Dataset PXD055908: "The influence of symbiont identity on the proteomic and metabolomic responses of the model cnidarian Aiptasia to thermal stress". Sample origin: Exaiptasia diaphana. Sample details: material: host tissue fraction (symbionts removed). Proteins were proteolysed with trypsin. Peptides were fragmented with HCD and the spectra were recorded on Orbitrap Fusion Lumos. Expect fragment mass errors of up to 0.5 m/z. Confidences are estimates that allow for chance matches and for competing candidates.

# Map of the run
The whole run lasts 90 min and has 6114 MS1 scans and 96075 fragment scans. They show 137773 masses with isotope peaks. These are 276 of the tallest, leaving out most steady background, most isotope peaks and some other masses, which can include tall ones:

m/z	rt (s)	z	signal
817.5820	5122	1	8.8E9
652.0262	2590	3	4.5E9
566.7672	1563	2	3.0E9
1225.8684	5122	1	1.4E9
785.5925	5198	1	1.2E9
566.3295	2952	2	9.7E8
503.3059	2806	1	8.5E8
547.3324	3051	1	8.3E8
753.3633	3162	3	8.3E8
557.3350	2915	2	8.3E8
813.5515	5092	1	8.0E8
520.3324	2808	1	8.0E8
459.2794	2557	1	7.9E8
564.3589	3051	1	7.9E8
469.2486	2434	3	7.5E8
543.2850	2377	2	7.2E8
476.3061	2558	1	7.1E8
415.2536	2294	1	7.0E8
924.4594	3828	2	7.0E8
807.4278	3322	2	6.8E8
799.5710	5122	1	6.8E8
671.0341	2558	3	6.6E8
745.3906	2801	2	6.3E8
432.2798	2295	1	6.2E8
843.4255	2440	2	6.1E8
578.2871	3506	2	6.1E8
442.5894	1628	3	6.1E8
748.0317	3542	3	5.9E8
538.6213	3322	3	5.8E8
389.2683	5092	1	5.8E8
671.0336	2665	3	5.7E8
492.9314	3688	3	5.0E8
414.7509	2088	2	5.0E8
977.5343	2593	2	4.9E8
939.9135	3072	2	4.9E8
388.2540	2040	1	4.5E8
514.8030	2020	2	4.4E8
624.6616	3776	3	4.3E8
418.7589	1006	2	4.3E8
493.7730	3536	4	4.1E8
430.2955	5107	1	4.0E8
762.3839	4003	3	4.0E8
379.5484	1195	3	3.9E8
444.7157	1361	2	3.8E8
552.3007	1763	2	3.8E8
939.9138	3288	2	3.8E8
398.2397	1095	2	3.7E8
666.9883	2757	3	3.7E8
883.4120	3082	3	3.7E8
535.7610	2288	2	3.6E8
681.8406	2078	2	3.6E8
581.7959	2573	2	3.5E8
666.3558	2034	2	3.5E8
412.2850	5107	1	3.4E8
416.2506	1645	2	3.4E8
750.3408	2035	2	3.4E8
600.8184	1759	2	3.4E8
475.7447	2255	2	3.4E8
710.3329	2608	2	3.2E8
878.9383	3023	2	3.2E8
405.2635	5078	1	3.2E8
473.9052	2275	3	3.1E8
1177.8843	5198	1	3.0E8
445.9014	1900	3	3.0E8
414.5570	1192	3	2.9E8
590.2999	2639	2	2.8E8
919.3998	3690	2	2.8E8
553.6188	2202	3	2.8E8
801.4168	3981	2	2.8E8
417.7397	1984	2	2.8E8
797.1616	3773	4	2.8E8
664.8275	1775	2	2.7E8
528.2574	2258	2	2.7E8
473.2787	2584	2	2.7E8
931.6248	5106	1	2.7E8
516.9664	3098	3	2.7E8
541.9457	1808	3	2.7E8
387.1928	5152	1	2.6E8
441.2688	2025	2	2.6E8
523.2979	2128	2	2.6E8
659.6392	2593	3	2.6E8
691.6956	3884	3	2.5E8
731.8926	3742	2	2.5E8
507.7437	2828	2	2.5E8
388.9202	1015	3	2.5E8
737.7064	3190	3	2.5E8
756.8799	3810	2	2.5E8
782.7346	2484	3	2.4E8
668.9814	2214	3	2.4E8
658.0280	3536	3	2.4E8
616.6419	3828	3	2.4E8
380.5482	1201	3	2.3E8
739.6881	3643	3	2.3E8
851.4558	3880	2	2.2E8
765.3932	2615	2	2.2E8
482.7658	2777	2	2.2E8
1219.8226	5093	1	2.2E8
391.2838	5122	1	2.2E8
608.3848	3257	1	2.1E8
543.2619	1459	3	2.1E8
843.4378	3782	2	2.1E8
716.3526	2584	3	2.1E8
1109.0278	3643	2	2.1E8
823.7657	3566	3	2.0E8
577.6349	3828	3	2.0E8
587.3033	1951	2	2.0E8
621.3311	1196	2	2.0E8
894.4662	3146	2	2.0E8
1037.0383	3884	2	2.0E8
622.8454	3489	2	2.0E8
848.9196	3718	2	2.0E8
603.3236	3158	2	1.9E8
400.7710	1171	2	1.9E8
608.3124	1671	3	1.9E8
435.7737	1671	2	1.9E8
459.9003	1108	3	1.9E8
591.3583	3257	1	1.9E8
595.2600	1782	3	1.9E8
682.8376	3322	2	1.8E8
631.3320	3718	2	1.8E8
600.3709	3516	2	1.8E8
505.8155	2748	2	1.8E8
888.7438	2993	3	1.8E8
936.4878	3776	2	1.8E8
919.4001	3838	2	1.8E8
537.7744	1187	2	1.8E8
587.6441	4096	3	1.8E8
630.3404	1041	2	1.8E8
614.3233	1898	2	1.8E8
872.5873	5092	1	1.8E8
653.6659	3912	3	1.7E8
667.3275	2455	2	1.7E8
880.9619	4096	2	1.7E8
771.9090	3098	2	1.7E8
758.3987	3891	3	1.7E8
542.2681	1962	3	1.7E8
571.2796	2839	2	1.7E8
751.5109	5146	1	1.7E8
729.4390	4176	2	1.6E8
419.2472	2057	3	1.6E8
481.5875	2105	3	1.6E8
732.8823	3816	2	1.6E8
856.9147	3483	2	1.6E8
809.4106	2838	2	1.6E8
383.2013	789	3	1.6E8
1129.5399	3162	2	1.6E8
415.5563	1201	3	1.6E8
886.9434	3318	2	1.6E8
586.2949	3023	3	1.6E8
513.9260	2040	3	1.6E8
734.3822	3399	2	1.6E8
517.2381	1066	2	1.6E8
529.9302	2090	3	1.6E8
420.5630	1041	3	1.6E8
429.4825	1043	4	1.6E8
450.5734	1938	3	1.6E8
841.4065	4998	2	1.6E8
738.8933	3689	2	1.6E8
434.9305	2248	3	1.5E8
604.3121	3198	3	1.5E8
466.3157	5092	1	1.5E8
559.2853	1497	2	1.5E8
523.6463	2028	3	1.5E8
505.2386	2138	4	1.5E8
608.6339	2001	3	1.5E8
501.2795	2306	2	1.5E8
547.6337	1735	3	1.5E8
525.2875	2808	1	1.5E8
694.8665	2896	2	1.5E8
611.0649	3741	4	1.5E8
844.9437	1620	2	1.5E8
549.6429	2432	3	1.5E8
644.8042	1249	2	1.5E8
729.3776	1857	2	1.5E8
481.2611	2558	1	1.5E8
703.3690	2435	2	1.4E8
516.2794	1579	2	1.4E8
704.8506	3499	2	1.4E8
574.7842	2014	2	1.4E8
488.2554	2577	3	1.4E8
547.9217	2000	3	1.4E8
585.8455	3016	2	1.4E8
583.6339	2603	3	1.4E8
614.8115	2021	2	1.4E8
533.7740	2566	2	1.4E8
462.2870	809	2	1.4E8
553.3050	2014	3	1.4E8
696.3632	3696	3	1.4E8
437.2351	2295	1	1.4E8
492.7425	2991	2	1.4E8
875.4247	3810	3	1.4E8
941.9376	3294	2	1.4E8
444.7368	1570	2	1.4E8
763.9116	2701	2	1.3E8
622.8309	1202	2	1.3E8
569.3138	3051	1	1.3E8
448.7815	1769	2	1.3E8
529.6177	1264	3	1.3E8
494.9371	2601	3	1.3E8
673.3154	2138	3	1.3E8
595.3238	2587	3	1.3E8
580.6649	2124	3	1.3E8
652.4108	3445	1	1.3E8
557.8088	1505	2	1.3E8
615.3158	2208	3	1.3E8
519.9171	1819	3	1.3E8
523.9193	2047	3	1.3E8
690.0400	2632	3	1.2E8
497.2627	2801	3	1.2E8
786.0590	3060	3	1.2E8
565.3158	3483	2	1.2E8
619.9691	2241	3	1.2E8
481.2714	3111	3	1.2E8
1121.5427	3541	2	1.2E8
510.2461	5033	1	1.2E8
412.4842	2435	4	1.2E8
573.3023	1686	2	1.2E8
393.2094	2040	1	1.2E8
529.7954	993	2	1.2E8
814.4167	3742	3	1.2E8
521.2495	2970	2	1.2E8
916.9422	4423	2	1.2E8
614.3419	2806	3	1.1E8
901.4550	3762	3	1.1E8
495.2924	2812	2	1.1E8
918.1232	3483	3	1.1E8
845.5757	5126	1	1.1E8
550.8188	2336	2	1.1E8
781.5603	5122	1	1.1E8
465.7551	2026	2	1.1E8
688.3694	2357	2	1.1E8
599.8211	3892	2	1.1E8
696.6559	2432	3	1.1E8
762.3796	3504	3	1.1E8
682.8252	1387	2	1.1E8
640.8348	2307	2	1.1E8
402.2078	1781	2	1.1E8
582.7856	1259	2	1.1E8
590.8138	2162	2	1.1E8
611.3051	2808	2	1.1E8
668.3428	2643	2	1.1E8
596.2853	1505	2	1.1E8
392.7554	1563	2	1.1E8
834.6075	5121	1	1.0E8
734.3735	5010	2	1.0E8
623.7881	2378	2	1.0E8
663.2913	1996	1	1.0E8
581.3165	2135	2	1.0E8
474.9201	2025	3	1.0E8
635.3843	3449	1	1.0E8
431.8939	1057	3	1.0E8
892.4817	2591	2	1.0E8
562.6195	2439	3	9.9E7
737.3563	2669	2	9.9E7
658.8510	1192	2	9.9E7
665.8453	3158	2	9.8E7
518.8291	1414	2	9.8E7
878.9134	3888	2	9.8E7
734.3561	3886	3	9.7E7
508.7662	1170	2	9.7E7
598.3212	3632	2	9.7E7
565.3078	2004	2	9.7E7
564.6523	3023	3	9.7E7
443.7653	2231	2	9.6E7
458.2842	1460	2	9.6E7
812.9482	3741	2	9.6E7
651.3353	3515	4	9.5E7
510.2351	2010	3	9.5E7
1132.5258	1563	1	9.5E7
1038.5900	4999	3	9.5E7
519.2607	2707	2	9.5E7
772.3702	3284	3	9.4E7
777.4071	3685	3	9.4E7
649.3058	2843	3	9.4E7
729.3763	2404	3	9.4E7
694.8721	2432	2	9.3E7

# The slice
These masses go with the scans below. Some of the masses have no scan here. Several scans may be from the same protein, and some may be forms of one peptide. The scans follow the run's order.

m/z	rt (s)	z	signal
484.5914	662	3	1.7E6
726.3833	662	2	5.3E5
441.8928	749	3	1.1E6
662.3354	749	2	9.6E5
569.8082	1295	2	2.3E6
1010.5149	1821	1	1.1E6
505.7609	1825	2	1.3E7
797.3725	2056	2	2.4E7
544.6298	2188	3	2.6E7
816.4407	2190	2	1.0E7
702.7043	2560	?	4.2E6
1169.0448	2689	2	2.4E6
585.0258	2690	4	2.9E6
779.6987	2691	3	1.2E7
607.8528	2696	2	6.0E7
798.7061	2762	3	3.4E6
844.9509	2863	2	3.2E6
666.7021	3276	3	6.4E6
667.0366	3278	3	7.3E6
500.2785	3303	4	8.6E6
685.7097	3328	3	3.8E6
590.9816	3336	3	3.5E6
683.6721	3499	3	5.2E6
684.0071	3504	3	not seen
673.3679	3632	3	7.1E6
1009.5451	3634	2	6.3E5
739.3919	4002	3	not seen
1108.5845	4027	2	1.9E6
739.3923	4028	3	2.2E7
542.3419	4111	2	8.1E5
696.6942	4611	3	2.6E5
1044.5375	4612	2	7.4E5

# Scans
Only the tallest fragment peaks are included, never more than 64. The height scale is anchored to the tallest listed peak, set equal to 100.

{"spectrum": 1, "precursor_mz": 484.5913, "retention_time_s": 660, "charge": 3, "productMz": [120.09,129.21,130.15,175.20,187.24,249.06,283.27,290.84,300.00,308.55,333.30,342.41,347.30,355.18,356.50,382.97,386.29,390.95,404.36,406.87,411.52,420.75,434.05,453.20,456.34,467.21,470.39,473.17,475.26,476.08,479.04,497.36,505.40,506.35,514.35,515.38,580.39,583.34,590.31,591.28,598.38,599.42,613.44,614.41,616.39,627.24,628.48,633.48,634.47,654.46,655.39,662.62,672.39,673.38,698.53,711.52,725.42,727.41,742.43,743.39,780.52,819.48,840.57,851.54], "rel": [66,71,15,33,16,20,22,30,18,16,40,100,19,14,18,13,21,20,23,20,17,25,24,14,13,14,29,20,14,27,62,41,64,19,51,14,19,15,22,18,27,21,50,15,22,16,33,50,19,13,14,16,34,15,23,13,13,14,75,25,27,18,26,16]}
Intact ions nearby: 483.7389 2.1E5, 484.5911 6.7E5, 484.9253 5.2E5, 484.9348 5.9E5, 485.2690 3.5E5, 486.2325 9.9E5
Likeliest peptide: KAENGTAFQTTKR (99%)
Protein: GST C-terminal domain-containing protein (A0A913XD48)
Annotation: 175.20: y(1), 404.36: y(3), 505.40: y(4), 633.48: y(5), 780.52: y(6), 390.95: y(6)²⁺, 851.54: y(7), 627.24: y(11)²⁺, 662.62: y(12)²⁺, 672.39: b(7), 819.48: b(8), 386.29: y(3)-H2O, 616.39: y(5)-NH3, 583.34: b(6)-H2O, 479.04: prec-H2O³⁺, 120.09: imm F, 506.35: y(4)+i, 634.47: y(5)+i, 673.38: b(7)+i

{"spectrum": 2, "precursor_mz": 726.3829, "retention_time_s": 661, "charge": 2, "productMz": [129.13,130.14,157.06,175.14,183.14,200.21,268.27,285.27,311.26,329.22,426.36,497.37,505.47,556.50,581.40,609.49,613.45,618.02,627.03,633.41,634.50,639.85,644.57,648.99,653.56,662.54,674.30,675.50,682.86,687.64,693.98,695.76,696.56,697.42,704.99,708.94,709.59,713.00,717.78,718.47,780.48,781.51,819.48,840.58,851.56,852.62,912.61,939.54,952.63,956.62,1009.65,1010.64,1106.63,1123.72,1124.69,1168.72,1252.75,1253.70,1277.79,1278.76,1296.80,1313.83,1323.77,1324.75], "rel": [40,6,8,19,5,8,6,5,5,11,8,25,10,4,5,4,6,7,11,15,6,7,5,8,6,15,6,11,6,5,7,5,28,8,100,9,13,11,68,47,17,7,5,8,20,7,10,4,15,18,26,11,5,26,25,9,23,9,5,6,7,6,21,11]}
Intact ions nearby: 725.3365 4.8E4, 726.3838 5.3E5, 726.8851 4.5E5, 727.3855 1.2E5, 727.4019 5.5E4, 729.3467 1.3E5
Same neutral mass as scan 1, at another charge and at about the same time. Shared peaks include that scan's b(8), y(1), y(5), y(6), y(7), y(11)²⁺ and y(12)²⁺.
Likeliest peptide: KAENGTAFQTTKR (99%)
Protein: GST C-terminal domain-containing protein (A0A913XD48)
Annotation: 175.14: y(1), 633.41: y(5), 780.48: y(6), 851.56: y(7), 952.63: y(8), 1009.65: y(9), 1123.72: y(10), 1252.75: y(11), 627.03: y(11)²⁺, 1323.77: y(12), 662.54: y(12)²⁺, 200.21: b(2), 329.22: b(3), 819.48: b(8), 1277.79: b(12), 285.27: y(2)-H2O, 1106.63: y(10)-NH3, 183.14: b(2)-NH3, 311.26: b(3)-H2O, 426.36: b(4)-NH3 or y(7)²⁺, 505.47: y(4) or y(9)²⁺, 717.78: prec-H2O²⁺, 634.50: y(5)+i, 781.51: y(6)+i, 852.62: y(7)+i, 1010.64: y(9)+i, 1253.70: y(11)+i, 1324.75: y(12)+i

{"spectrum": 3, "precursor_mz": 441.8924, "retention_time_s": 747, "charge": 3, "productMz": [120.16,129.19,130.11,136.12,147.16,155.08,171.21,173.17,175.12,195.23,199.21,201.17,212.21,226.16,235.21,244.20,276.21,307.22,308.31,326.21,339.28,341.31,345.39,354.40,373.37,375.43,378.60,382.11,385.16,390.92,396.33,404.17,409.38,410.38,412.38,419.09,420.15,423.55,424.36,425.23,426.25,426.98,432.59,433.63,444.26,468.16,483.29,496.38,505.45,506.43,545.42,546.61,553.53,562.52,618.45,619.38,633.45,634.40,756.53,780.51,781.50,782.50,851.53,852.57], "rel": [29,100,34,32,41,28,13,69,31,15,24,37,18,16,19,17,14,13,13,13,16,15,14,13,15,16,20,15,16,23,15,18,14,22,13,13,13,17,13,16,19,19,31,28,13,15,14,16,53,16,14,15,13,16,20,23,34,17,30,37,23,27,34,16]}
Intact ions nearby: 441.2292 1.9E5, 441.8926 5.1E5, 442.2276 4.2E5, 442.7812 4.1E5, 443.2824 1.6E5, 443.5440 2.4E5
Against scan 2, this peptide measures about 128.10 Da lighter. Recurring here: scan 2's y(1), y(5), y(6) and y(7). Shifted by that mass, divided by the ion's charge: scan 2's b(3) to 201.17 (b(2) here), y(11)²⁺ to 562.52 (y(10)²⁺ here).
Likeliest peptide: AENGTAFQTTKR (98%)
Protein: GST C-terminal domain-containing protein (A0A913XD48)
Annotation: 175.12: y(1), 633.45: y(5), 780.51: y(6), 390.92: y(6)²⁺, 851.53: y(7), 426.25: y(7)²⁺, 562.52: y(10)²⁺, 201.17: b(2), 410.38: b(8)²⁺, 173.17: a(2), 505.45: y(4) or y(9)²⁺, 120.16: imm F, 634.40: y(5)+i, 781.50: y(6)+i, 852.57: y(7)+i

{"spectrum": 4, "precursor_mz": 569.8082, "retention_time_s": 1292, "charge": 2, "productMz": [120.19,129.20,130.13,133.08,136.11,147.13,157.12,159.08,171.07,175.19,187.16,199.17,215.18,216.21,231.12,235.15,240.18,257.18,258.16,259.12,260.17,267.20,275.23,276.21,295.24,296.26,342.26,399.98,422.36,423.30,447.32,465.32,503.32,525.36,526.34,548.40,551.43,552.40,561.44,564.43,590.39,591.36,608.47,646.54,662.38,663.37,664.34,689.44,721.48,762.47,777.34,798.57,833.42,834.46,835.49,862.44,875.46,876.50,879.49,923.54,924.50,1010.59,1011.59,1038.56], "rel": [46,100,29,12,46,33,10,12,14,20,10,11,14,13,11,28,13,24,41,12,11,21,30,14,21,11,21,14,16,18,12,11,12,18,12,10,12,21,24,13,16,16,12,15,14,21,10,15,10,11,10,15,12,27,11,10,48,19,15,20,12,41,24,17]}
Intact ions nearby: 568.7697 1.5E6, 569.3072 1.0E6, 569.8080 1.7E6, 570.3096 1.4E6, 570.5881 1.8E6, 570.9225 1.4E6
Likeliest peptide: KSSDIYNALK (99%)
Protein: GST C-terminal domain-containing protein (A0A913XD48)
Annotation: 147.13: y(1), 608.47: y(5), 721.48: y(6), 923.54: y(8), 1010.59: y(9), 879.49: b(8), 129.20: y(1)-H2O, 591.36: y(5)-NH3, 199.17: b(2)-NH3, 862.44: b(8)-NH3, 275.23: a(3), 136.11: imm Y, 924.50: y(8)+i, 1011.59: y(9)+i

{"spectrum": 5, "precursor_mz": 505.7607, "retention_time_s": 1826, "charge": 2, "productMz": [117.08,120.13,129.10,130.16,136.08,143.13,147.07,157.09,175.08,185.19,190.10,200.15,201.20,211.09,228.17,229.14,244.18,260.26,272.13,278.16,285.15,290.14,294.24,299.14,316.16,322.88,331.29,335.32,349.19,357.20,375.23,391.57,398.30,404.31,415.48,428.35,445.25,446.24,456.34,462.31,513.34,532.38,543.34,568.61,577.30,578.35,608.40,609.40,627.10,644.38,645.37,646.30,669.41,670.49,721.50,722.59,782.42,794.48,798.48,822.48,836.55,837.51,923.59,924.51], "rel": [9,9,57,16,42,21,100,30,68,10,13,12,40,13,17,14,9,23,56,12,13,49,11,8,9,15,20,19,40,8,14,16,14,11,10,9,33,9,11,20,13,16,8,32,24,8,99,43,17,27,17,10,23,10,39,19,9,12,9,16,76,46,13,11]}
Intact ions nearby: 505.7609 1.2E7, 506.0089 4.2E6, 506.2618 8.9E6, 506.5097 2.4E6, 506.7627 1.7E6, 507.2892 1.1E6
Against scan 4, this peptide measures about 128.10 Da lighter. Shared peaks include that scan's y(5), y(6) and y(8).
Likeliest peptide: SSDIYNALK (99%)
Protein: GST C-terminal domain-containing protein (A0A913XD48)
Annotation: 260.26: y(2), 331.29: y(3), 445.25: y(4), 608.40: y(5), 721.50: y(6), 836.55: y(7), 923.59: y(8), 462.31: y(8)²⁺, 175.08: b(2), 290.14: b(3), 129.10: y(1)-H2O, 157.09: b(2)-H2O, 272.13: b(3)-H2O, 375.23: a(4), 147.07: y(1) or a(2), 136.08: imm Y, 446.24: y(4)+i, 609.40: y(5)+i, 722.59: y(6)+i, 837.51: y(7)+i

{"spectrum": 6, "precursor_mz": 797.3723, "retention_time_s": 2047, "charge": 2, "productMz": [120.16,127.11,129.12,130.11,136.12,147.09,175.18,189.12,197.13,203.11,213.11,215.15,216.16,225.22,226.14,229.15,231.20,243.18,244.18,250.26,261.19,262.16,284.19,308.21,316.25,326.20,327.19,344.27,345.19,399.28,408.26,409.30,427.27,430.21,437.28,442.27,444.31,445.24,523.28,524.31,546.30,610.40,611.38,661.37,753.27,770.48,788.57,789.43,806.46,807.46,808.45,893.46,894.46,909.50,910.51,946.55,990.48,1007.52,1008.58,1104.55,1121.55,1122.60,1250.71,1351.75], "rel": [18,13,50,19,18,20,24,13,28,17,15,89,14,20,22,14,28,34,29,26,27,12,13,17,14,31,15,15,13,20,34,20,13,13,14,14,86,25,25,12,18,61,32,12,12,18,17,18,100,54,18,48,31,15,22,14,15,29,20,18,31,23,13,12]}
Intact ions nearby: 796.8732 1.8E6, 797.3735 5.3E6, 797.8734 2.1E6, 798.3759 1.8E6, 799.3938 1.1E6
Likeliest peptide: ELTENNSPVSDFNK (99%)
Protein: GST C-terminal domain-containing protein (A0A913XD48)
Annotation: 147.09: y(1), 261.19: y(2), 408.26: y(3), 523.28: y(4), 610.40: y(5), 806.46: y(7), 893.46: y(8), 1007.52: y(9), 1121.55: y(10), 1250.71: y(11), 1351.75: y(12), 243.18: b(2), 344.27: b(3), 129.12: y(1)-H2O, 990.48: y(9)-NH3, 1104.55: y(10)-NH3, 225.22: b(2)-H2O, 326.20: b(3)-H2O, 215.15: a(2), 316.25: a(3), 788.57: prec-H2O²⁺, 120.16: imm F, 611.38: y(5)+i, 807.46: y(7)+i, 894.46: y(8)+i, 1008.58: y(9)+i, 1122.60: y(10)+i

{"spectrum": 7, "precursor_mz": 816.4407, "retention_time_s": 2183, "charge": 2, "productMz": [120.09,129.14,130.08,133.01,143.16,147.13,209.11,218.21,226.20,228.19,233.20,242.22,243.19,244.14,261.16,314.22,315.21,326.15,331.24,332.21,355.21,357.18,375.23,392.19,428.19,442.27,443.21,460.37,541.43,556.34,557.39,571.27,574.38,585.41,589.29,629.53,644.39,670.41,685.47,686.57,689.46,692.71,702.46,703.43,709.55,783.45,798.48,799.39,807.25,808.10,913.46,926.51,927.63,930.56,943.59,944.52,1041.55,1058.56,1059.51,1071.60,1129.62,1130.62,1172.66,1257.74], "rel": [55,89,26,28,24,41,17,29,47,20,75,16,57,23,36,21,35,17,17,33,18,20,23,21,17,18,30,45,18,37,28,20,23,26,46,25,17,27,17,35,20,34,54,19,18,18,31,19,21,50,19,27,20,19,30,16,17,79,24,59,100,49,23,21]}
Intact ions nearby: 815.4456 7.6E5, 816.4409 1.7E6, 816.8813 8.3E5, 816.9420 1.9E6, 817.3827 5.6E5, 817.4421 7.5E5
Likeliest peptide: FLNKADQILEQNAK (99%)
Protein: GST C-terminal domain-containing protein (A0A913XD48)
Annotation: 147.13: y(1), 218.21: y(2), 332.21: y(3), 460.37: y(4), 589.29: y(5), 702.46: y(6), 943.59: y(8), 1058.56: y(9), 1129.62: y(10), 1257.74: y(11), 629.53: y(11)²⁺, 686.57: y(12)²⁺, 261.16: b(2), 375.23: b(3), 574.38: b(5), 689.46: b(6), 930.56: b(8), 1172.66: b(10), 129.14: y(1)-H2O, 314.22: y(3)-H2O, 315.21: y(3)-NH3, 442.27: y(4)-H2O, 443.21: y(4)-NH3, 571.27: y(5)-H2O, 685.47: y(6)-NH3, 926.51: y(8)-NH3, 1041.55: y(9)-NH3, 243.19: b(2)-H2O, 357.18: b(3)-H2O, 556.34: b(5)-H2O, 913.46: b(8)-NH3, 233.20: a(2), 703.43: y(6)+i, 927.63: y(8)-NH3+i, 944.52: y(8)+i, 1059.51: y(9)+i, 1130.62: y(10)+i

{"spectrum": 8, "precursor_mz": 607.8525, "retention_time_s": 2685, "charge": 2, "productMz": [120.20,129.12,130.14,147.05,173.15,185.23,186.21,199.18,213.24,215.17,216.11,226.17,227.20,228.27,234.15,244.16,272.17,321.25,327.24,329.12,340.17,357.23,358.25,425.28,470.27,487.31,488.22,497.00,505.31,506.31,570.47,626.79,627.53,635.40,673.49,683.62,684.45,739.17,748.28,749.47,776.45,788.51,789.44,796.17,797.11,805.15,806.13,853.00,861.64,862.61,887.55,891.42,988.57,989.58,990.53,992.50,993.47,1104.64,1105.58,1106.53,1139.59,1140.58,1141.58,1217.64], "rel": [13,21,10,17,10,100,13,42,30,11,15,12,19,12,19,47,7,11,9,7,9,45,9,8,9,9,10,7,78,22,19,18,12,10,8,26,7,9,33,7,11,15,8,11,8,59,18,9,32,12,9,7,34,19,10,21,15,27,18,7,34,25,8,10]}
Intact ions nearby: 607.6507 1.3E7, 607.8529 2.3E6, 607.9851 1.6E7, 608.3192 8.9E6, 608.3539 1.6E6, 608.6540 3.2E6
Likeliest peptide: IITVDQGDILK (90%)
Protein: GST C-terminal domain-containing protein (A0A913XD48)
Annotation: 147.05: y(1), 488.22: y(4), 673.49: y(6), 788.51: y(7), 887.55: y(8), 988.57: y(9), 227.20: b(2), 129.12: y(1)-H2O, 470.27: y(4)-H2O, 199.18: a(2), 789.44: y(7)+i, 989.58: y(9)+i

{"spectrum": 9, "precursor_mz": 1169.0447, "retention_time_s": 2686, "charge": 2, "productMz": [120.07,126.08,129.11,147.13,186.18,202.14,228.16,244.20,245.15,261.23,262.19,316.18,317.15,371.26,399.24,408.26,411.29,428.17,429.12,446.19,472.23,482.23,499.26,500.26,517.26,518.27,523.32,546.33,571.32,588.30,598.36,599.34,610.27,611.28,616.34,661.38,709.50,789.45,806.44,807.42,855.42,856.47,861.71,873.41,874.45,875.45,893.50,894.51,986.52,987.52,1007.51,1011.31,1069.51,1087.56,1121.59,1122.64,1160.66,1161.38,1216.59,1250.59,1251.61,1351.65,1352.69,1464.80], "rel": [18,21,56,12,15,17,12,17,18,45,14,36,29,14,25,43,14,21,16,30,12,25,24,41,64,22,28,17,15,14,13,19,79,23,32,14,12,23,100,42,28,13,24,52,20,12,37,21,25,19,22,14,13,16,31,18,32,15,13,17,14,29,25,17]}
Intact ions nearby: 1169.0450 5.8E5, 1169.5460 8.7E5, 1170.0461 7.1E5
Relative to scan 6, the neutral mass is about 743.34 Da heavier. The peaks in common include that scan's y(4), y(5), y(7), y(8), y(9), y(10), y(11) and y(12). Shifted by that mass: scan 6's b(2) to 986.52 (b(9) here), b(3) to 1087.56 (b(10) here).
Likeliest peptide: SNDEAVKELTENNSPVSDFNK (99%)
Protein: GST C-terminal domain-containing protein (A0A913XD48)
Annotation: 147.13: y(1), 261.23: y(2), 408.26: y(3), 523.32: y(4), 610.27: y(5), 709.50: y(6), 806.44: y(7), 893.50: y(8), 1007.51: y(9), 1121.59: y(10), 1250.59: y(11), 1351.65: y(12), 1464.80: y(13), 861.71: y(15)²⁺, 1011.31: y(18)²⁺, 202.14: b(2), 317.15: b(3), 446.19: b(4), 517.26: b(5), 616.34: b(6), 873.41: b(8), 986.52: b(9), 1087.56: b(10), 1216.59: b(11), 129.11: y(1)-H2O, 244.20: y(2)-NH3, 789.45: y(7)-NH3, 428.17: b(4)-H2O, 499.26: b(5)-H2O, 500.26: b(5)-NH3, 598.36: b(6)-H2O, 599.34: b(6)-NH3, 855.42: b(8)-H2O, 1069.51: b(10)-H2O, 588.30: a(6), 120.07: imm F, 518.27: b(5)+i, 611.28: y(5)+i, 807.42: y(7)+i, 874.45: b(8)+i, 894.51: y(8)+i, 987.52: b(9)+i, 1122.64: y(10)+i, 1251.61: y(11)+i, 1352.69: y(12)+i

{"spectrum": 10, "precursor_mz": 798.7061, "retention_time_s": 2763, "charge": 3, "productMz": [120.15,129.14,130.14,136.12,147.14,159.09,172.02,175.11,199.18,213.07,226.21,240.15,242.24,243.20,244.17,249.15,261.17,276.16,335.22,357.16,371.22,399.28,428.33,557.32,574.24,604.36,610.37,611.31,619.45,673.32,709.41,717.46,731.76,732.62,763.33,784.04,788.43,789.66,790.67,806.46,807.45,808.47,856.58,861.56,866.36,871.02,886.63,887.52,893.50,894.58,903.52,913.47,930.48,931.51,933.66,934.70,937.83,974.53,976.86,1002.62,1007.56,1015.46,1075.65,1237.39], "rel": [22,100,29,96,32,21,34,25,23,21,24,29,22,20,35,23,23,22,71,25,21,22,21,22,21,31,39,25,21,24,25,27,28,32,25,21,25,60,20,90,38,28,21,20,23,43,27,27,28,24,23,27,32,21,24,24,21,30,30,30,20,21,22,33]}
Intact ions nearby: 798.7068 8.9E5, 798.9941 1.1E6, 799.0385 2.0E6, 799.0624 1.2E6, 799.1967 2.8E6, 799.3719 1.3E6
Against scan 9, the neutral mass is about 57.02 Da heavier. The peaks in common include that scan's y(1), y(2), y(5), y(6), y(7), y(8), y(9) and y(15)²⁺. Shifted by that mass: that scan's b(5) to 574.24, b(6) to 673.32, b(8) to 930.48.
Likeliest peptide: [Carbamidomethyl]-SNDEAVKELTENNSPVSDFNK (60%)
Protein: GST C-terminal domain-containing protein (A0A913XD48), if the peptide is right
Annotation: 147.14: y(1), 261.17: y(2), 610.37: y(5), 709.41: y(6), 806.46: y(7), 893.50: y(8), 1007.56: y(9), 732.62: y(13)²⁺, 861.56: y(15)²⁺, 574.24: b(5), 673.32: b(6), 930.48: b(8), 129.14: y(1)-H2O, 244.17: y(2)-NH3, 357.16: b(3)-NH3, 913.47: b(8)-NH3, 788.43: y(7)-H2O or y(14)-H2O²⁺, 120.15: imm F, 807.45: y(7)+i, 931.51: b(8)+i

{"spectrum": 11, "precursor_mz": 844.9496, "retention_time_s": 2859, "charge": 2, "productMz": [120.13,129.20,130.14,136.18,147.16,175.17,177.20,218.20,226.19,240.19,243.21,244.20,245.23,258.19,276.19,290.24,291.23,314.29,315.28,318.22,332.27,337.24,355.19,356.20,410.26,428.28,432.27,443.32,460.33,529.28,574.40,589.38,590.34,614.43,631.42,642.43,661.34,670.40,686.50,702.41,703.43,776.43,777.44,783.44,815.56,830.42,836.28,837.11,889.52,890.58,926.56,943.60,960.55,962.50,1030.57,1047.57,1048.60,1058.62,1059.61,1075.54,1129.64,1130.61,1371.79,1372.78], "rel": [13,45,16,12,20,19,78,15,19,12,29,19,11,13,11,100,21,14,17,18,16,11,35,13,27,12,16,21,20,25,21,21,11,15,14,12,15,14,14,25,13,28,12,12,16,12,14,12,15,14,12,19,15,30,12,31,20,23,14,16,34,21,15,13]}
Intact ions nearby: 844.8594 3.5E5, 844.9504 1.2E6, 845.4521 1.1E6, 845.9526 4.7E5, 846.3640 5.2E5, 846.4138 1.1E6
Relative to scan 7, this peptide measures about 57.02 Da heavier. Recurring here: that scan's y(3), y(4), y(5), y(6), y(8), y(9), y(10) and y(12)²⁺. Shifted by that mass: that scan's b(2) to 318.22, b(3) to 432.27, b(5) to 631.42.
Likeliest peptide: [Carbamidomethyl]-FLNKADQILEQNAK (75%)
Protein: GST C-terminal domain-containing protein (A0A913XD48), if the peptide is right
Annotation: 147.16: y(1), 218.20: y(2), 332.27: y(3), 460.33: y(4), 589.38: y(5), 702.41: y(6), 815.56: y(7), 943.60: y(8), 1058.62: y(9), 1129.64: y(10), 1371.79: y(12), 686.50: y(12)²⁺, 318.22: b(2), 432.27: b(3), 631.42: b(5), 129.20: y(1)-H2O, 314.29: y(3)-H2O, 315.28: y(3)-NH3, 443.32: y(4)-NH3, 926.56: y(8)-NH3, 614.43: b(5)-NH3, 177.20: a(1), 290.24: a(2), 836.28: prec-H2O²⁺, 120.13: imm F, 703.43: y(6)+i, 1059.61: y(9)+i, 1130.61: y(10)+i, 1372.78: y(12)+i

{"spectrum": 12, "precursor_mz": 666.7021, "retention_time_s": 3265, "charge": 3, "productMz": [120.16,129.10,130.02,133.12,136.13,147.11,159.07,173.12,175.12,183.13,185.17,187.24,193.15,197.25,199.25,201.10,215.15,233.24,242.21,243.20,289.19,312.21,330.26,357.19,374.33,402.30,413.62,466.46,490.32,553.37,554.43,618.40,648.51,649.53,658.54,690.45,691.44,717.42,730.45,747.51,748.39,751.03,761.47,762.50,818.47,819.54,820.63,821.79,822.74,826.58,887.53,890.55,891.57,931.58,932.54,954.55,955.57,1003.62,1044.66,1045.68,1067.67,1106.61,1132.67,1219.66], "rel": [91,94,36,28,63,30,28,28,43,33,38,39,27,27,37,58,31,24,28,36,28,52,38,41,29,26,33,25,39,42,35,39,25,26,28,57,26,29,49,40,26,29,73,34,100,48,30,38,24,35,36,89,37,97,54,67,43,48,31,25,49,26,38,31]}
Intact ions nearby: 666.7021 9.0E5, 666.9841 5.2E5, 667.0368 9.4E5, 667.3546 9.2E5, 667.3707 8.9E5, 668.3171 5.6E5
Likeliest peptide: KLDPVIC[Carbamidomethyl]QIIAEEDKVK (99%)
Protein: GST C-terminal domain-containing protein (A0A913XD48)
Annotation: 147.11: y(1), 374.33: y(3), 618.40: y(5), 747.51: y(6), 818.47: y(7), 931.58: y(8), 466.46: y(8)²⁺, 1044.66: y(9), 821.79: y(14)²⁺, 242.21: b(2), 357.19: b(3), 553.37: b(5), 826.58: b(7), 954.55: b(8), 1067.67: b(9), 129.10: y(1)-H2O, 648.51: b(6)-H2O, 649.53: b(6)-NH3, 819.54: y(7)+i, 932.54: y(8)+i, 955.57: b(8)+i, 1045.68: y(9)+i

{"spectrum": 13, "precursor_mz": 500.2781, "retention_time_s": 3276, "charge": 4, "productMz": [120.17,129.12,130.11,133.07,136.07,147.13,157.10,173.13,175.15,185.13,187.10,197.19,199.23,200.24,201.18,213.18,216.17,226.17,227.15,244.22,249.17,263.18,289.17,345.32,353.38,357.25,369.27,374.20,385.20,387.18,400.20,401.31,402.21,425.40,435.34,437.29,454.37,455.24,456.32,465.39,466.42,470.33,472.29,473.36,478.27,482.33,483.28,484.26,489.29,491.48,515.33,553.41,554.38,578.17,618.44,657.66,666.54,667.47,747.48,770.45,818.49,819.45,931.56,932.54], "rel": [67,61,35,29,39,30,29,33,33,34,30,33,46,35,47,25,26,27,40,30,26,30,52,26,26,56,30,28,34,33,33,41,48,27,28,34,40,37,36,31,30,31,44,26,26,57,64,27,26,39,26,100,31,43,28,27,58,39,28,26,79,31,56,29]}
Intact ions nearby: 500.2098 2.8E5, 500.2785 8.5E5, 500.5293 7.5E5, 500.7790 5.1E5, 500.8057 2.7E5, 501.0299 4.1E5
The same neutral mass as scan 12, in a different charge state and at about the same time. Shared peaks include that scan's b(3), b(5), y(1), y(5), y(6), y(7) and y(8).
Likeliest peptide: KLDPVIC[Carbamidomethyl]QIIAEEDKVK (99%)
Protein: GST C-terminal domain-containing protein (A0A913XD48)
Annotation: 147.13: y(1), 489.29: y(4), 618.44: y(5), 747.48: y(6), 818.49: y(7), 931.56: y(8), 357.25: b(3), 454.37: b(4), 553.41: b(5), 666.54: b(6), 129.12: y(1)-H2O, 374.20: y(3) or y(6)²⁺, 554.38: b(5)+i, 819.45: y(7)+i, 932.54: y(8)+i

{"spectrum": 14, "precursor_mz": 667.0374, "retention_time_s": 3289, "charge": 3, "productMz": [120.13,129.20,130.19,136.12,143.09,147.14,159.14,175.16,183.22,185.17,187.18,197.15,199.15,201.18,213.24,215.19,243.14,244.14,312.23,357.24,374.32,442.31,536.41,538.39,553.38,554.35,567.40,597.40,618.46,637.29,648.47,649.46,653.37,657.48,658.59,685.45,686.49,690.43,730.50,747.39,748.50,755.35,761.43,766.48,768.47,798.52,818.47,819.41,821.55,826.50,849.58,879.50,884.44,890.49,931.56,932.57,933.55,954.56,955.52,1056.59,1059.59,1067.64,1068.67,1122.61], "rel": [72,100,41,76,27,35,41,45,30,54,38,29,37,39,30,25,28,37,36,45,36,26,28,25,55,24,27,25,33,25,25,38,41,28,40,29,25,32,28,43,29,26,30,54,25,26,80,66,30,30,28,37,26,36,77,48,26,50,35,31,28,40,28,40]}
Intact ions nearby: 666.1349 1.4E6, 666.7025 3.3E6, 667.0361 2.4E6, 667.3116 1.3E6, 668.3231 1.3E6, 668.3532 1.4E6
Likeliest peptide: KLDPVIC[Carbamidomethyl]QIIAEEDKVK with an M+1 precursor (99%)
Protein: GST C-terminal domain-containing protein (A0A913XD48)
Annotation: 147.14: y(1), 374.32: y(3), 618.46: y(5), 747.39: y(6), 818.47: y(7), 931.56: y(8), 821.55: y(14)²⁺, 357.24: b(3), 553.38: b(5), 826.50: b(7), 954.56: b(8), 1067.64: b(9), 755.35: b(13)²⁺, 730.50: y(6)-NH3, 536.41: b(5)-NH3, 648.47: b(6)-H2O, 649.46: b(6)-NH3, 798.52: a(7), 554.35: b(5)+i, 932.57: y(8)+i, 955.52: b(8)+i, 1068.67: b(9)+i

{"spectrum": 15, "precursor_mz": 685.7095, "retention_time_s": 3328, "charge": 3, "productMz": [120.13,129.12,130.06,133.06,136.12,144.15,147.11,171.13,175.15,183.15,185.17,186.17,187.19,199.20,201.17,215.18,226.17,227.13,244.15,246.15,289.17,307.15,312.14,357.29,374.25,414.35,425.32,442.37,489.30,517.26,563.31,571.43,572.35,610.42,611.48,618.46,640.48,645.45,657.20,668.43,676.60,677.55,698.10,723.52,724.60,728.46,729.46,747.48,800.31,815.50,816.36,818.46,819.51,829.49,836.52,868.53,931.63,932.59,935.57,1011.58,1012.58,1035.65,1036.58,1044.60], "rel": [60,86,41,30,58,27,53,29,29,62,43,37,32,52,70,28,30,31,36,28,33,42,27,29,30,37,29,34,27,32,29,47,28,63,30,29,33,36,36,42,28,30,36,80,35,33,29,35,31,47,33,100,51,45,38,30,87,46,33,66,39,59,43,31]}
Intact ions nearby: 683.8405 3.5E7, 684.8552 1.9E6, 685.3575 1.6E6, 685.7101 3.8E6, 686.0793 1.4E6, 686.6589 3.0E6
Against scan 12, the neutral mass is about 57.02 Da heavier. Shared peaks include that scan's y(1), y(5), y(6), y(7), y(8) and y(9). Moved by the same mass: that scan's b(3) to 414.35, b(5) to 610.42, b(8) to 1011.58.
Likeliest peptide: [Carbamidomethyl]-KLDPVIC[Carbamidomethyl]QIIAEEDKVK (85%)
Protein: GST C-terminal domain-containing protein (A0A913XD48)
Annotation: 147.11: y(1), 246.15: y(2), 489.30: y(4), 618.46: y(5), 747.48: y(6), 818.46: y(7), 931.63: y(8), 1044.60: y(9), 935.57: y(16)²⁺, 414.35: b(3), 610.42: b(5), 442.37: b(7)²⁺, 1011.58: b(8), 563.31: b(9)²⁺, 129.12: y(1)-H2O, 357.29: y(3)-NH3, 374.25: y(3) or y(6)²⁺, 723.52: b(6) or y(12)²⁺, 611.48: b(5)+i, 819.51: y(7)+i, 932.59: y(8)+i, 1012.58: b(8)+i

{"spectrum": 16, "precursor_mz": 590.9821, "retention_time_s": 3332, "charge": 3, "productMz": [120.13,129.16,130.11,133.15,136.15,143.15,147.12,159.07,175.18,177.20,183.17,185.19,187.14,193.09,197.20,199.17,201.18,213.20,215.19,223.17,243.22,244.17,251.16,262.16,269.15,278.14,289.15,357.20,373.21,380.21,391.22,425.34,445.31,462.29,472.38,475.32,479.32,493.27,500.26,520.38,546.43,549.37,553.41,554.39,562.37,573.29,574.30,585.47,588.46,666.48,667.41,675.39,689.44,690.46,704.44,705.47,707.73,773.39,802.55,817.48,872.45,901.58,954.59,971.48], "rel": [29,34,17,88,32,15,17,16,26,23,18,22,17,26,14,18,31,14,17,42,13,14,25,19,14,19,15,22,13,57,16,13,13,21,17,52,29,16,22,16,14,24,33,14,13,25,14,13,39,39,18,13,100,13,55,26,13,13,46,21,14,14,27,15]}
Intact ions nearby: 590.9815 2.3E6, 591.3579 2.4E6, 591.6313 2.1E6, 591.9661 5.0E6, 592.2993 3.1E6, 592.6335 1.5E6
Relative to scan 13, this peptide measures about 227.16 Da lighter. Shared peaks include scan 13's b(3), b(6) and y(1). Shifted by that mass: that scan's y(4) to 262.16 (y(2) here), y(5) to 391.22 (y(3) here), y(6) to 520.38 (y(4) here), y(8) to 704.44 (y(6) here).
Likeliest peptide: KLDPVIC[Carbamidomethyl]QIIAEEDK (99%)
Protein: GST C-terminal domain-containing protein (A0A913XD48)
Annotation: 147.12: y(1), 262.16: y(2), 391.22: y(3), 520.38: y(4), 704.44: y(6), 817.48: y(7), 357.20: b(3), 666.48: b(6), 954.59: b(8), 129.16: y(1)-H2O, 244.17: y(2)-H2O, 373.21: y(3)-H2O, 573.29: y(5)-H2O, 553.41: b(5) or y(9)²⁺, 667.41: b(6)+i, 705.47: y(6)+i

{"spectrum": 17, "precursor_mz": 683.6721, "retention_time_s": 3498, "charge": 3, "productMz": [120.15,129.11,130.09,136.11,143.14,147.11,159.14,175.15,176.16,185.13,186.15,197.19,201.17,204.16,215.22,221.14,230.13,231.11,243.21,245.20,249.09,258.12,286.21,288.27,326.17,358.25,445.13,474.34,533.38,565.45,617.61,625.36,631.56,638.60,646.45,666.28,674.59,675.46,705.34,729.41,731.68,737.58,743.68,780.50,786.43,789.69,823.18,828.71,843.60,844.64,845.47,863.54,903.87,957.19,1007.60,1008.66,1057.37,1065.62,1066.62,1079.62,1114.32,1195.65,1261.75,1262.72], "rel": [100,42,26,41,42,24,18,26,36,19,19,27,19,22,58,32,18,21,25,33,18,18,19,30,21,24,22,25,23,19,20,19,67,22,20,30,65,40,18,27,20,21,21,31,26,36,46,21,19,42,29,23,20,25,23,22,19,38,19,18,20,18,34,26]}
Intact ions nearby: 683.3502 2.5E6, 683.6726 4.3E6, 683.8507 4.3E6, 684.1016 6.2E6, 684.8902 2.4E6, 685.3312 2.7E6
Relative to scan 6, this peptide measures about 455.26 Da heavier. Shared peaks include scan 6's b(2). Shifted by that mass: that scan's y(3) to 863.54 (y(6) here), y(5) to 1065.62 (y(8) here), y(7) to 1261.75 (y(10) here).
Likeliest peptide: ELTENNSPVSDFNKWLR (99%)
Protein: GST C-terminal domain-containing protein (A0A913XD48)
Annotation: 175.15: y(1), 288.27: y(2), 474.34: y(3), 863.54: y(6), 1065.62: y(8), 533.38: y(8)²⁺, 1261.75: y(10), 631.56: y(10)²⁺, 903.87: y(15)²⁺, 243.21: b(2), 326.17: b(3)-H2O, 215.22: a(2), 120.15: imm F, 159.14: imm W, 1066.62: y(8)+i, 1262.72: y(10)+i

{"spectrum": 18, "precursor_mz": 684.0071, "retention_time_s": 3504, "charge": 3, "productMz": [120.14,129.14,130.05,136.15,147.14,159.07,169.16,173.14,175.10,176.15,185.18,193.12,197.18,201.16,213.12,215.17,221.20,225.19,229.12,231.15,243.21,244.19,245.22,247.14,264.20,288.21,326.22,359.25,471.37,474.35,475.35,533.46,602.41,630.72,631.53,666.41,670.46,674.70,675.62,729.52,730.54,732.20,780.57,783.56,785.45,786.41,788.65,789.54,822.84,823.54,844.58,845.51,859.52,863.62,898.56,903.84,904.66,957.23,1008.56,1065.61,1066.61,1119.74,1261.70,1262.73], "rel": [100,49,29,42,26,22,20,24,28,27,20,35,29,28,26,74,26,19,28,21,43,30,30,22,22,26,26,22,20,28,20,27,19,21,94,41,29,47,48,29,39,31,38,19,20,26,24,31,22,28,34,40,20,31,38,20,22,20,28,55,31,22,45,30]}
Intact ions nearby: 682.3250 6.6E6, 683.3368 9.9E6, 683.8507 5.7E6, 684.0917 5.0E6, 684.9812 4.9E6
Likeliest peptide: ELTENNSPVSDFNKWLR with an M+1 precursor (99%)
Protein: GST C-terminal domain-containing protein (A0A913XD48)
Annotation: 175.10: y(1), 288.21: y(2), 474.35: y(3), 602.41: y(4), 863.62: y(6), 1065.61: y(8), 533.46: y(8)²⁺, 1261.70: y(10), 631.53: y(10)²⁺, 674.70: y(11)²⁺, 732.20: y(12)²⁺, 903.84: y(15)²⁺, 243.21: b(2), 788.65: b(14)²⁺, 845.51: y(6)-H2O, 225.19: b(2)-H2O, 326.22: b(3)-H2O, 215.17: a(2), 120.14: imm F, 159.07: imm W, 1066.61: y(8)+i, 1262.73: y(10)+i

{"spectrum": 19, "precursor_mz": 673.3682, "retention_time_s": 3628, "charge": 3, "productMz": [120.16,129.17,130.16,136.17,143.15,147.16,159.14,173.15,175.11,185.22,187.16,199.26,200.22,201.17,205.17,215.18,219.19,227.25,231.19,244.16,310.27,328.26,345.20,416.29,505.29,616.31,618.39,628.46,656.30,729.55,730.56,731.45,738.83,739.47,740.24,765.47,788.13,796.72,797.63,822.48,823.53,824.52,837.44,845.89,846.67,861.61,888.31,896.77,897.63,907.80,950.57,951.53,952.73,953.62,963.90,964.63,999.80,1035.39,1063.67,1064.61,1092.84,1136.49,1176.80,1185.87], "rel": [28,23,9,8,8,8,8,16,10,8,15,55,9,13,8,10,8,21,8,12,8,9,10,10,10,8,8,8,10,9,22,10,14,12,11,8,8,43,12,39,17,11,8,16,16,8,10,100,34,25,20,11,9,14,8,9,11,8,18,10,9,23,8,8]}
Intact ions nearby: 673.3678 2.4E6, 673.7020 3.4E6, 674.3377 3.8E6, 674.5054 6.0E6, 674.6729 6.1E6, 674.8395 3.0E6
Likeliest peptide: IITVDQGDILKGFTNVER (99%)
Protein: GST C-terminal domain-containing protein (A0A913XD48)
Annotation: 175.11: y(1), 618.39: y(5), 765.47: y(6), 822.48: y(7), 950.57: y(8), 1063.67: y(9), 1176.80: y(10), 738.83: y(13)²⁺, 796.72: y(14)²⁺, 845.89: y(15)²⁺, 896.77: y(16)²⁺, 227.25: b(2), 328.26: b(3), 310.27: b(3)-H2O, 199.26: a(2), 120.16: imm F, 823.53: y(7)+i, 951.53: y(8)+i, 1064.61: y(9)+i

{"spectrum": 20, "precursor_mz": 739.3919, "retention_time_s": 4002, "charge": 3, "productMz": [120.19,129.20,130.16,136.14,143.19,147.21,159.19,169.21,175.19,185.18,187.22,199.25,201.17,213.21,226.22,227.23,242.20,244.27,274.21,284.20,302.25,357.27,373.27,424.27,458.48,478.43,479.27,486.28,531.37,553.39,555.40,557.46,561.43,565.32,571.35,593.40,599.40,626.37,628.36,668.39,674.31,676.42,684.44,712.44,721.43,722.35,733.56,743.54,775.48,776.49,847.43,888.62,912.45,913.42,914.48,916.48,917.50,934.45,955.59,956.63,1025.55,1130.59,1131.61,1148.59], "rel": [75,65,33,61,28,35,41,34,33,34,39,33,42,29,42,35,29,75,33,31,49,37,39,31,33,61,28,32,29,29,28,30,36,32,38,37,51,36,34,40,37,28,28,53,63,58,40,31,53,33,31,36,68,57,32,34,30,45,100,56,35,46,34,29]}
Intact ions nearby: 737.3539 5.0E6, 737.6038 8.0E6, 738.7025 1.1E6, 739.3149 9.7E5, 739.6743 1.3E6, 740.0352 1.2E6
Likeliest peptide: KGDFLDGNSLTLPDC[Carbamidomethyl]ILLPK (99%)
Protein: GST C-terminal domain-containing protein (A0A913XD48)
Annotation: 147.21: y(1), 244.27: y(2), 357.27: y(3), 743.54: y(6), 955.59: y(8), 561.43: b(5), 676.42: b(6), 847.43: b(8), 424.27: b(8)²⁺, 934.45: b(9), 1148.59: b(11), 129.20: y(1)-H2O, 226.22: y(2)-H2O, 120.19: imm F, 956.63: y(8)+i

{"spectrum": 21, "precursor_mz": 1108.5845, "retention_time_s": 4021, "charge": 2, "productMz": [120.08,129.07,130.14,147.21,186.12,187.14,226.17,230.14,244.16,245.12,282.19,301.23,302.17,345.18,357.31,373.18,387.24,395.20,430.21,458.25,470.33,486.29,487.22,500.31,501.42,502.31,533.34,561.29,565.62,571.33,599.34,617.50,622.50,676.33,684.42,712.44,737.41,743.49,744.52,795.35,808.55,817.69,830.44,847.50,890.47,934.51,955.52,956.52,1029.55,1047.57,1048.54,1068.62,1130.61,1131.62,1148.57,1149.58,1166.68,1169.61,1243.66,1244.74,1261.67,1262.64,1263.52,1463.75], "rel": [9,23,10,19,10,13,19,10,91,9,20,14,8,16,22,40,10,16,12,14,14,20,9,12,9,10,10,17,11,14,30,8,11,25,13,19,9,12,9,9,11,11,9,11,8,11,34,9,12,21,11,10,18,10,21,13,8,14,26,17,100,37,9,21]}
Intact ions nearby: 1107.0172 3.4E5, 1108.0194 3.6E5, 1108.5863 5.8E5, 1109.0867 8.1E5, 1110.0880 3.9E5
The same neutral mass as scan 20, at another charge and at about the same time. Recurring here: scan 20's b(8), b(9), b(11), y(1), y(2), y(3), y(6) and y(8).
Likeliest peptide: KGDFLDGNSLTLPDC[Carbamidomethyl]ILLPK (99%)
Protein: GST C-terminal domain-containing protein (A0A913XD48)
Annotation: 147.21: y(1), 244.16: y(2), 357.31: y(3), 470.33: y(4), 743.49: y(6), 955.52: y(8), 1068.62: y(9), 1169.61: y(10), 186.12: b(2), 301.23: b(3), 561.29: b(5), 676.33: b(6), 847.50: b(8), 934.51: b(9), 1047.57: b(10), 1148.57: b(11), 1261.67: b(12), 737.41: b(14)²⁺, 129.07: y(1)-H2O, 226.17: y(2)-H2O, 430.21: b(4)-H2O, 830.44: b(8)-NH3, 1029.55: b(10)-H2O, 1130.61: b(11)-H2O, 1243.66: b(12)-H2O, 533.34: a(5), 120.08: imm F, 956.52: y(8)+i, 1048.54: b(10)+i, 1131.62: b(11)-H2O+i, 1149.58: b(11)+i, 1244.74: b(12)-H2O+i, 1262.64: b(12)+i

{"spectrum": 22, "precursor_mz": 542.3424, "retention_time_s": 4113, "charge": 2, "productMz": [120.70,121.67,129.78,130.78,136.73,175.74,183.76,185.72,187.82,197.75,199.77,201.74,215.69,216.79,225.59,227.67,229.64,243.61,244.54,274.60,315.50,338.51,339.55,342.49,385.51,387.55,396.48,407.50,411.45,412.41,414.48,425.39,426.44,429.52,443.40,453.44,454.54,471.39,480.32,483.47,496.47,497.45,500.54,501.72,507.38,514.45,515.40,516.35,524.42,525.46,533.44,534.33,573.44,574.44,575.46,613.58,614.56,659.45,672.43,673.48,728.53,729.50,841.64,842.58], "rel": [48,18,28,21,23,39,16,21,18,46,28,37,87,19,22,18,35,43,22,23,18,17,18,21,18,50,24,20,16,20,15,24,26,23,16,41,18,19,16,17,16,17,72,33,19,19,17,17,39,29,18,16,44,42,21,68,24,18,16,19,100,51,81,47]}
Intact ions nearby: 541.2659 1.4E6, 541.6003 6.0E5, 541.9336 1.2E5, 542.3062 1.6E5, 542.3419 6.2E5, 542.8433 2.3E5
Likeliest peptide: ELLDLLIVR (99%)
Protein: Son of sevenless homolog 1 (A0A913X7I1)
Annotation: 387.55: y(3), 500.54: y(4), 613.58: y(5), 728.53: y(6), 841.64: y(7), 471.39: b(4), 483.47: y(4)-NH3, 533.44: prec-H2O²⁺, 614.56: y(5)+i, 729.50: y(6)+i, 842.58: y(7)+i

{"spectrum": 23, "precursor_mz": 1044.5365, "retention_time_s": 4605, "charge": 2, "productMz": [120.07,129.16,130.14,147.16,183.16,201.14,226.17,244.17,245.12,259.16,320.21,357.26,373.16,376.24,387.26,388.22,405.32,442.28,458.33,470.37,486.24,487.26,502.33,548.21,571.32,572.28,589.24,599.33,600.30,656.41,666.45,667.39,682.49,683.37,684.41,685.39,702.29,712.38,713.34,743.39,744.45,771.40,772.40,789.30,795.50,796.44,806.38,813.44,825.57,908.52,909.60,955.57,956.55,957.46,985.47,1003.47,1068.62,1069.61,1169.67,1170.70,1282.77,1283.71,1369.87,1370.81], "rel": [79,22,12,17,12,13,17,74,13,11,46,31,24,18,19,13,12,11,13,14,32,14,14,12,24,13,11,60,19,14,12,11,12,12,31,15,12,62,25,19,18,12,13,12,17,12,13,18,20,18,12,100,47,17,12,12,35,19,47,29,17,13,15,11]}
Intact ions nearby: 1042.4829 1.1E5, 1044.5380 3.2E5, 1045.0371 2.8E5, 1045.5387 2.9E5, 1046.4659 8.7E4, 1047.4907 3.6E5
Relative to scan 20, the neutral mass is about 128.10 Da lighter. Recurring here: scan 20's y(1), y(2), y(3), y(6) and y(8). Shifted by that mass: that scan's b(6) to 548.21 (b(5) here), b(9) to 806.38 (b(8) here).
Likeliest peptide: GDFLDGNSLTLPDC[Carbamidomethyl]ILLPK (99%)
Protein: GST C-terminal domain-containing protein (A0A913XD48)
Annotation: 147.16: y(1), 244.17: y(2), 357.26: y(3), 470.37: y(4), 743.39: y(6), 955.57: y(8), 1068.62: y(9), 1169.67: y(10), 1282.77: y(11), 1369.87: y(12), 320.21: b(3), 548.21: b(5), 806.38: b(8), 129.16: y(1)-H2O, 226.17: y(2)-H2O, 702.29: b(7)-NH3, 789.30: b(8)-NH3, 1003.47: b(10)-NH3, 120.07: imm F, 956.55: y(8)+i, 1069.61: y(9)+i, 1170.70: y(10)+i, 1283.71: y(11)+i, 1370.81: y(12)+i

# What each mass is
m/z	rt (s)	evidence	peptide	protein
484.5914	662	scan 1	KAENGTAFQTTKR	GST C-terminal domain-containing protein (A0A913XD48)
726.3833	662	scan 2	KAENGTAFQTTKR	GST C-terminal domain-containing protein (A0A913XD48)
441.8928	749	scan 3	AENGTAFQTTKR	GST C-terminal domain-containing protein (A0A913XD48)
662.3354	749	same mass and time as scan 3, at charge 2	AENGTAFQTTKR	GST C-terminal domain-containing protein (A0A913XD48)
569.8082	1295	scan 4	KSSDIYNALK	GST C-terminal domain-containing protein (A0A913XD48)
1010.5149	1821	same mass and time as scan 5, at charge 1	SSDIYNALK	GST C-terminal domain-containing protein (A0A913XD48)
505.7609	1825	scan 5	SSDIYNALK	GST C-terminal domain-containing protein (A0A913XD48)
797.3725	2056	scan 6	ELTENNSPVSDFNK	GST C-terminal domain-containing protein (A0A913XD48)
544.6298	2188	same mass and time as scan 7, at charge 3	FLNKADQILEQNAK	GST C-terminal domain-containing protein (A0A913XD48)
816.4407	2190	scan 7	FLNKADQILEQNAK	GST C-terminal domain-containing protein (A0A913XD48)
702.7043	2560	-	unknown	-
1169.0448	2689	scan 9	SNDEAVKELTENNSPVSDFNK	GST C-terminal domain-containing protein (A0A913XD48)
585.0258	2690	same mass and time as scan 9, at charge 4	SNDEAVKELTENNSPVSDFNK	GST C-terminal domain-containing protein (A0A913XD48)
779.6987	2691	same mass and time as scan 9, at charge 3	SNDEAVKELTENNSPVSDFNK	GST C-terminal domain-containing protein (A0A913XD48)
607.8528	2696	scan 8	IITVDQGDILK	GST C-terminal domain-containing protein (A0A913XD48)
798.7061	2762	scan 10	[Carbamidomethyl]-SNDEAVKELTENNSPVSDFNK (uncertain)	GST C-terminal domain-containing protein (A0A913XD48), if the peptide is right
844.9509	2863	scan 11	[Carbamidomethyl]-FLNKADQILEQNAK (uncertain)	GST C-terminal domain-containing protein (A0A913XD48), if the peptide is right
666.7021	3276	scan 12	KLDPVIC[Carbamidomethyl]QIIAEEDKVK	GST C-terminal domain-containing protein (A0A913XD48)
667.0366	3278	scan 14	KLDPVIC[Carbamidomethyl]QIIAEEDKVK with an M+1 precursor	GST C-terminal domain-containing protein (A0A913XD48)
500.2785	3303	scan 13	KLDPVIC[Carbamidomethyl]QIIAEEDKVK	GST C-terminal domain-containing protein (A0A913XD48)
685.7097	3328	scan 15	[Carbamidomethyl]-KLDPVIC[Carbamidomethyl]QIIAEEDKVK	GST C-terminal domain-containing protein (A0A913XD48)
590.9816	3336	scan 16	KLDPVIC[Carbamidomethyl]QIIAEEDK	GST C-terminal domain-containing protein (A0A913XD48)
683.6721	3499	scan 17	ELTENNSPVSDFNKWLR	GST C-terminal domain-containing protein (A0A913XD48)
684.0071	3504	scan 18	ELTENNSPVSDFNKWLR with an M+1 precursor	GST C-terminal domain-containing protein (A0A913XD48)
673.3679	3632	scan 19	IITVDQGDILKGFTNVER	GST C-terminal domain-containing protein (A0A913XD48)
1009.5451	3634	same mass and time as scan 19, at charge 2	IITVDQGDILKGFTNVER	GST C-terminal domain-containing protein (A0A913XD48)
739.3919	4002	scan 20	KGDFLDGNSLTLPDC[Carbamidomethyl]ILLPK	GST C-terminal domain-containing protein (A0A913XD48)
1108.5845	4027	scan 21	KGDFLDGNSLTLPDC[Carbamidomethyl]ILLPK	GST C-terminal domain-containing protein (A0A913XD48)
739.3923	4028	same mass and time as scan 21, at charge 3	KGDFLDGNSLTLPDC[Carbamidomethyl]ILLPK	GST C-terminal domain-containing protein (A0A913XD48)
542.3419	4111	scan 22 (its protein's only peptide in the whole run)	ELLDLLIVR	Son of sevenless homolog 1 (A0A913X7I1) (rests on one peptide)
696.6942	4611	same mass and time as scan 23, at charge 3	GDFLDGNSLTLPDC[Carbamidomethyl]ILLPK	GST C-terminal domain-containing protein (A0A913XD48)
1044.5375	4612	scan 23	GDFLDGNSLTLPDC[Carbamidomethyl]ILLPK	GST C-terminal domain-containing protein (A0A913XD48)

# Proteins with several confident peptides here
- Scans 1, 2, 3, 4, 5, 6, 7, 8, 9, 12, 13, 14, 15, 16, 17, 18, 19, 20, 21 and 23: 14 peptides of GST C-terminal domain-containing protein (A0A913XD48). These scans cover residues 30-46, 88-111, 127-160, 170-187, 191-203 and 219-228 of its 231 residues. Scans 10 and 11 may belong here too.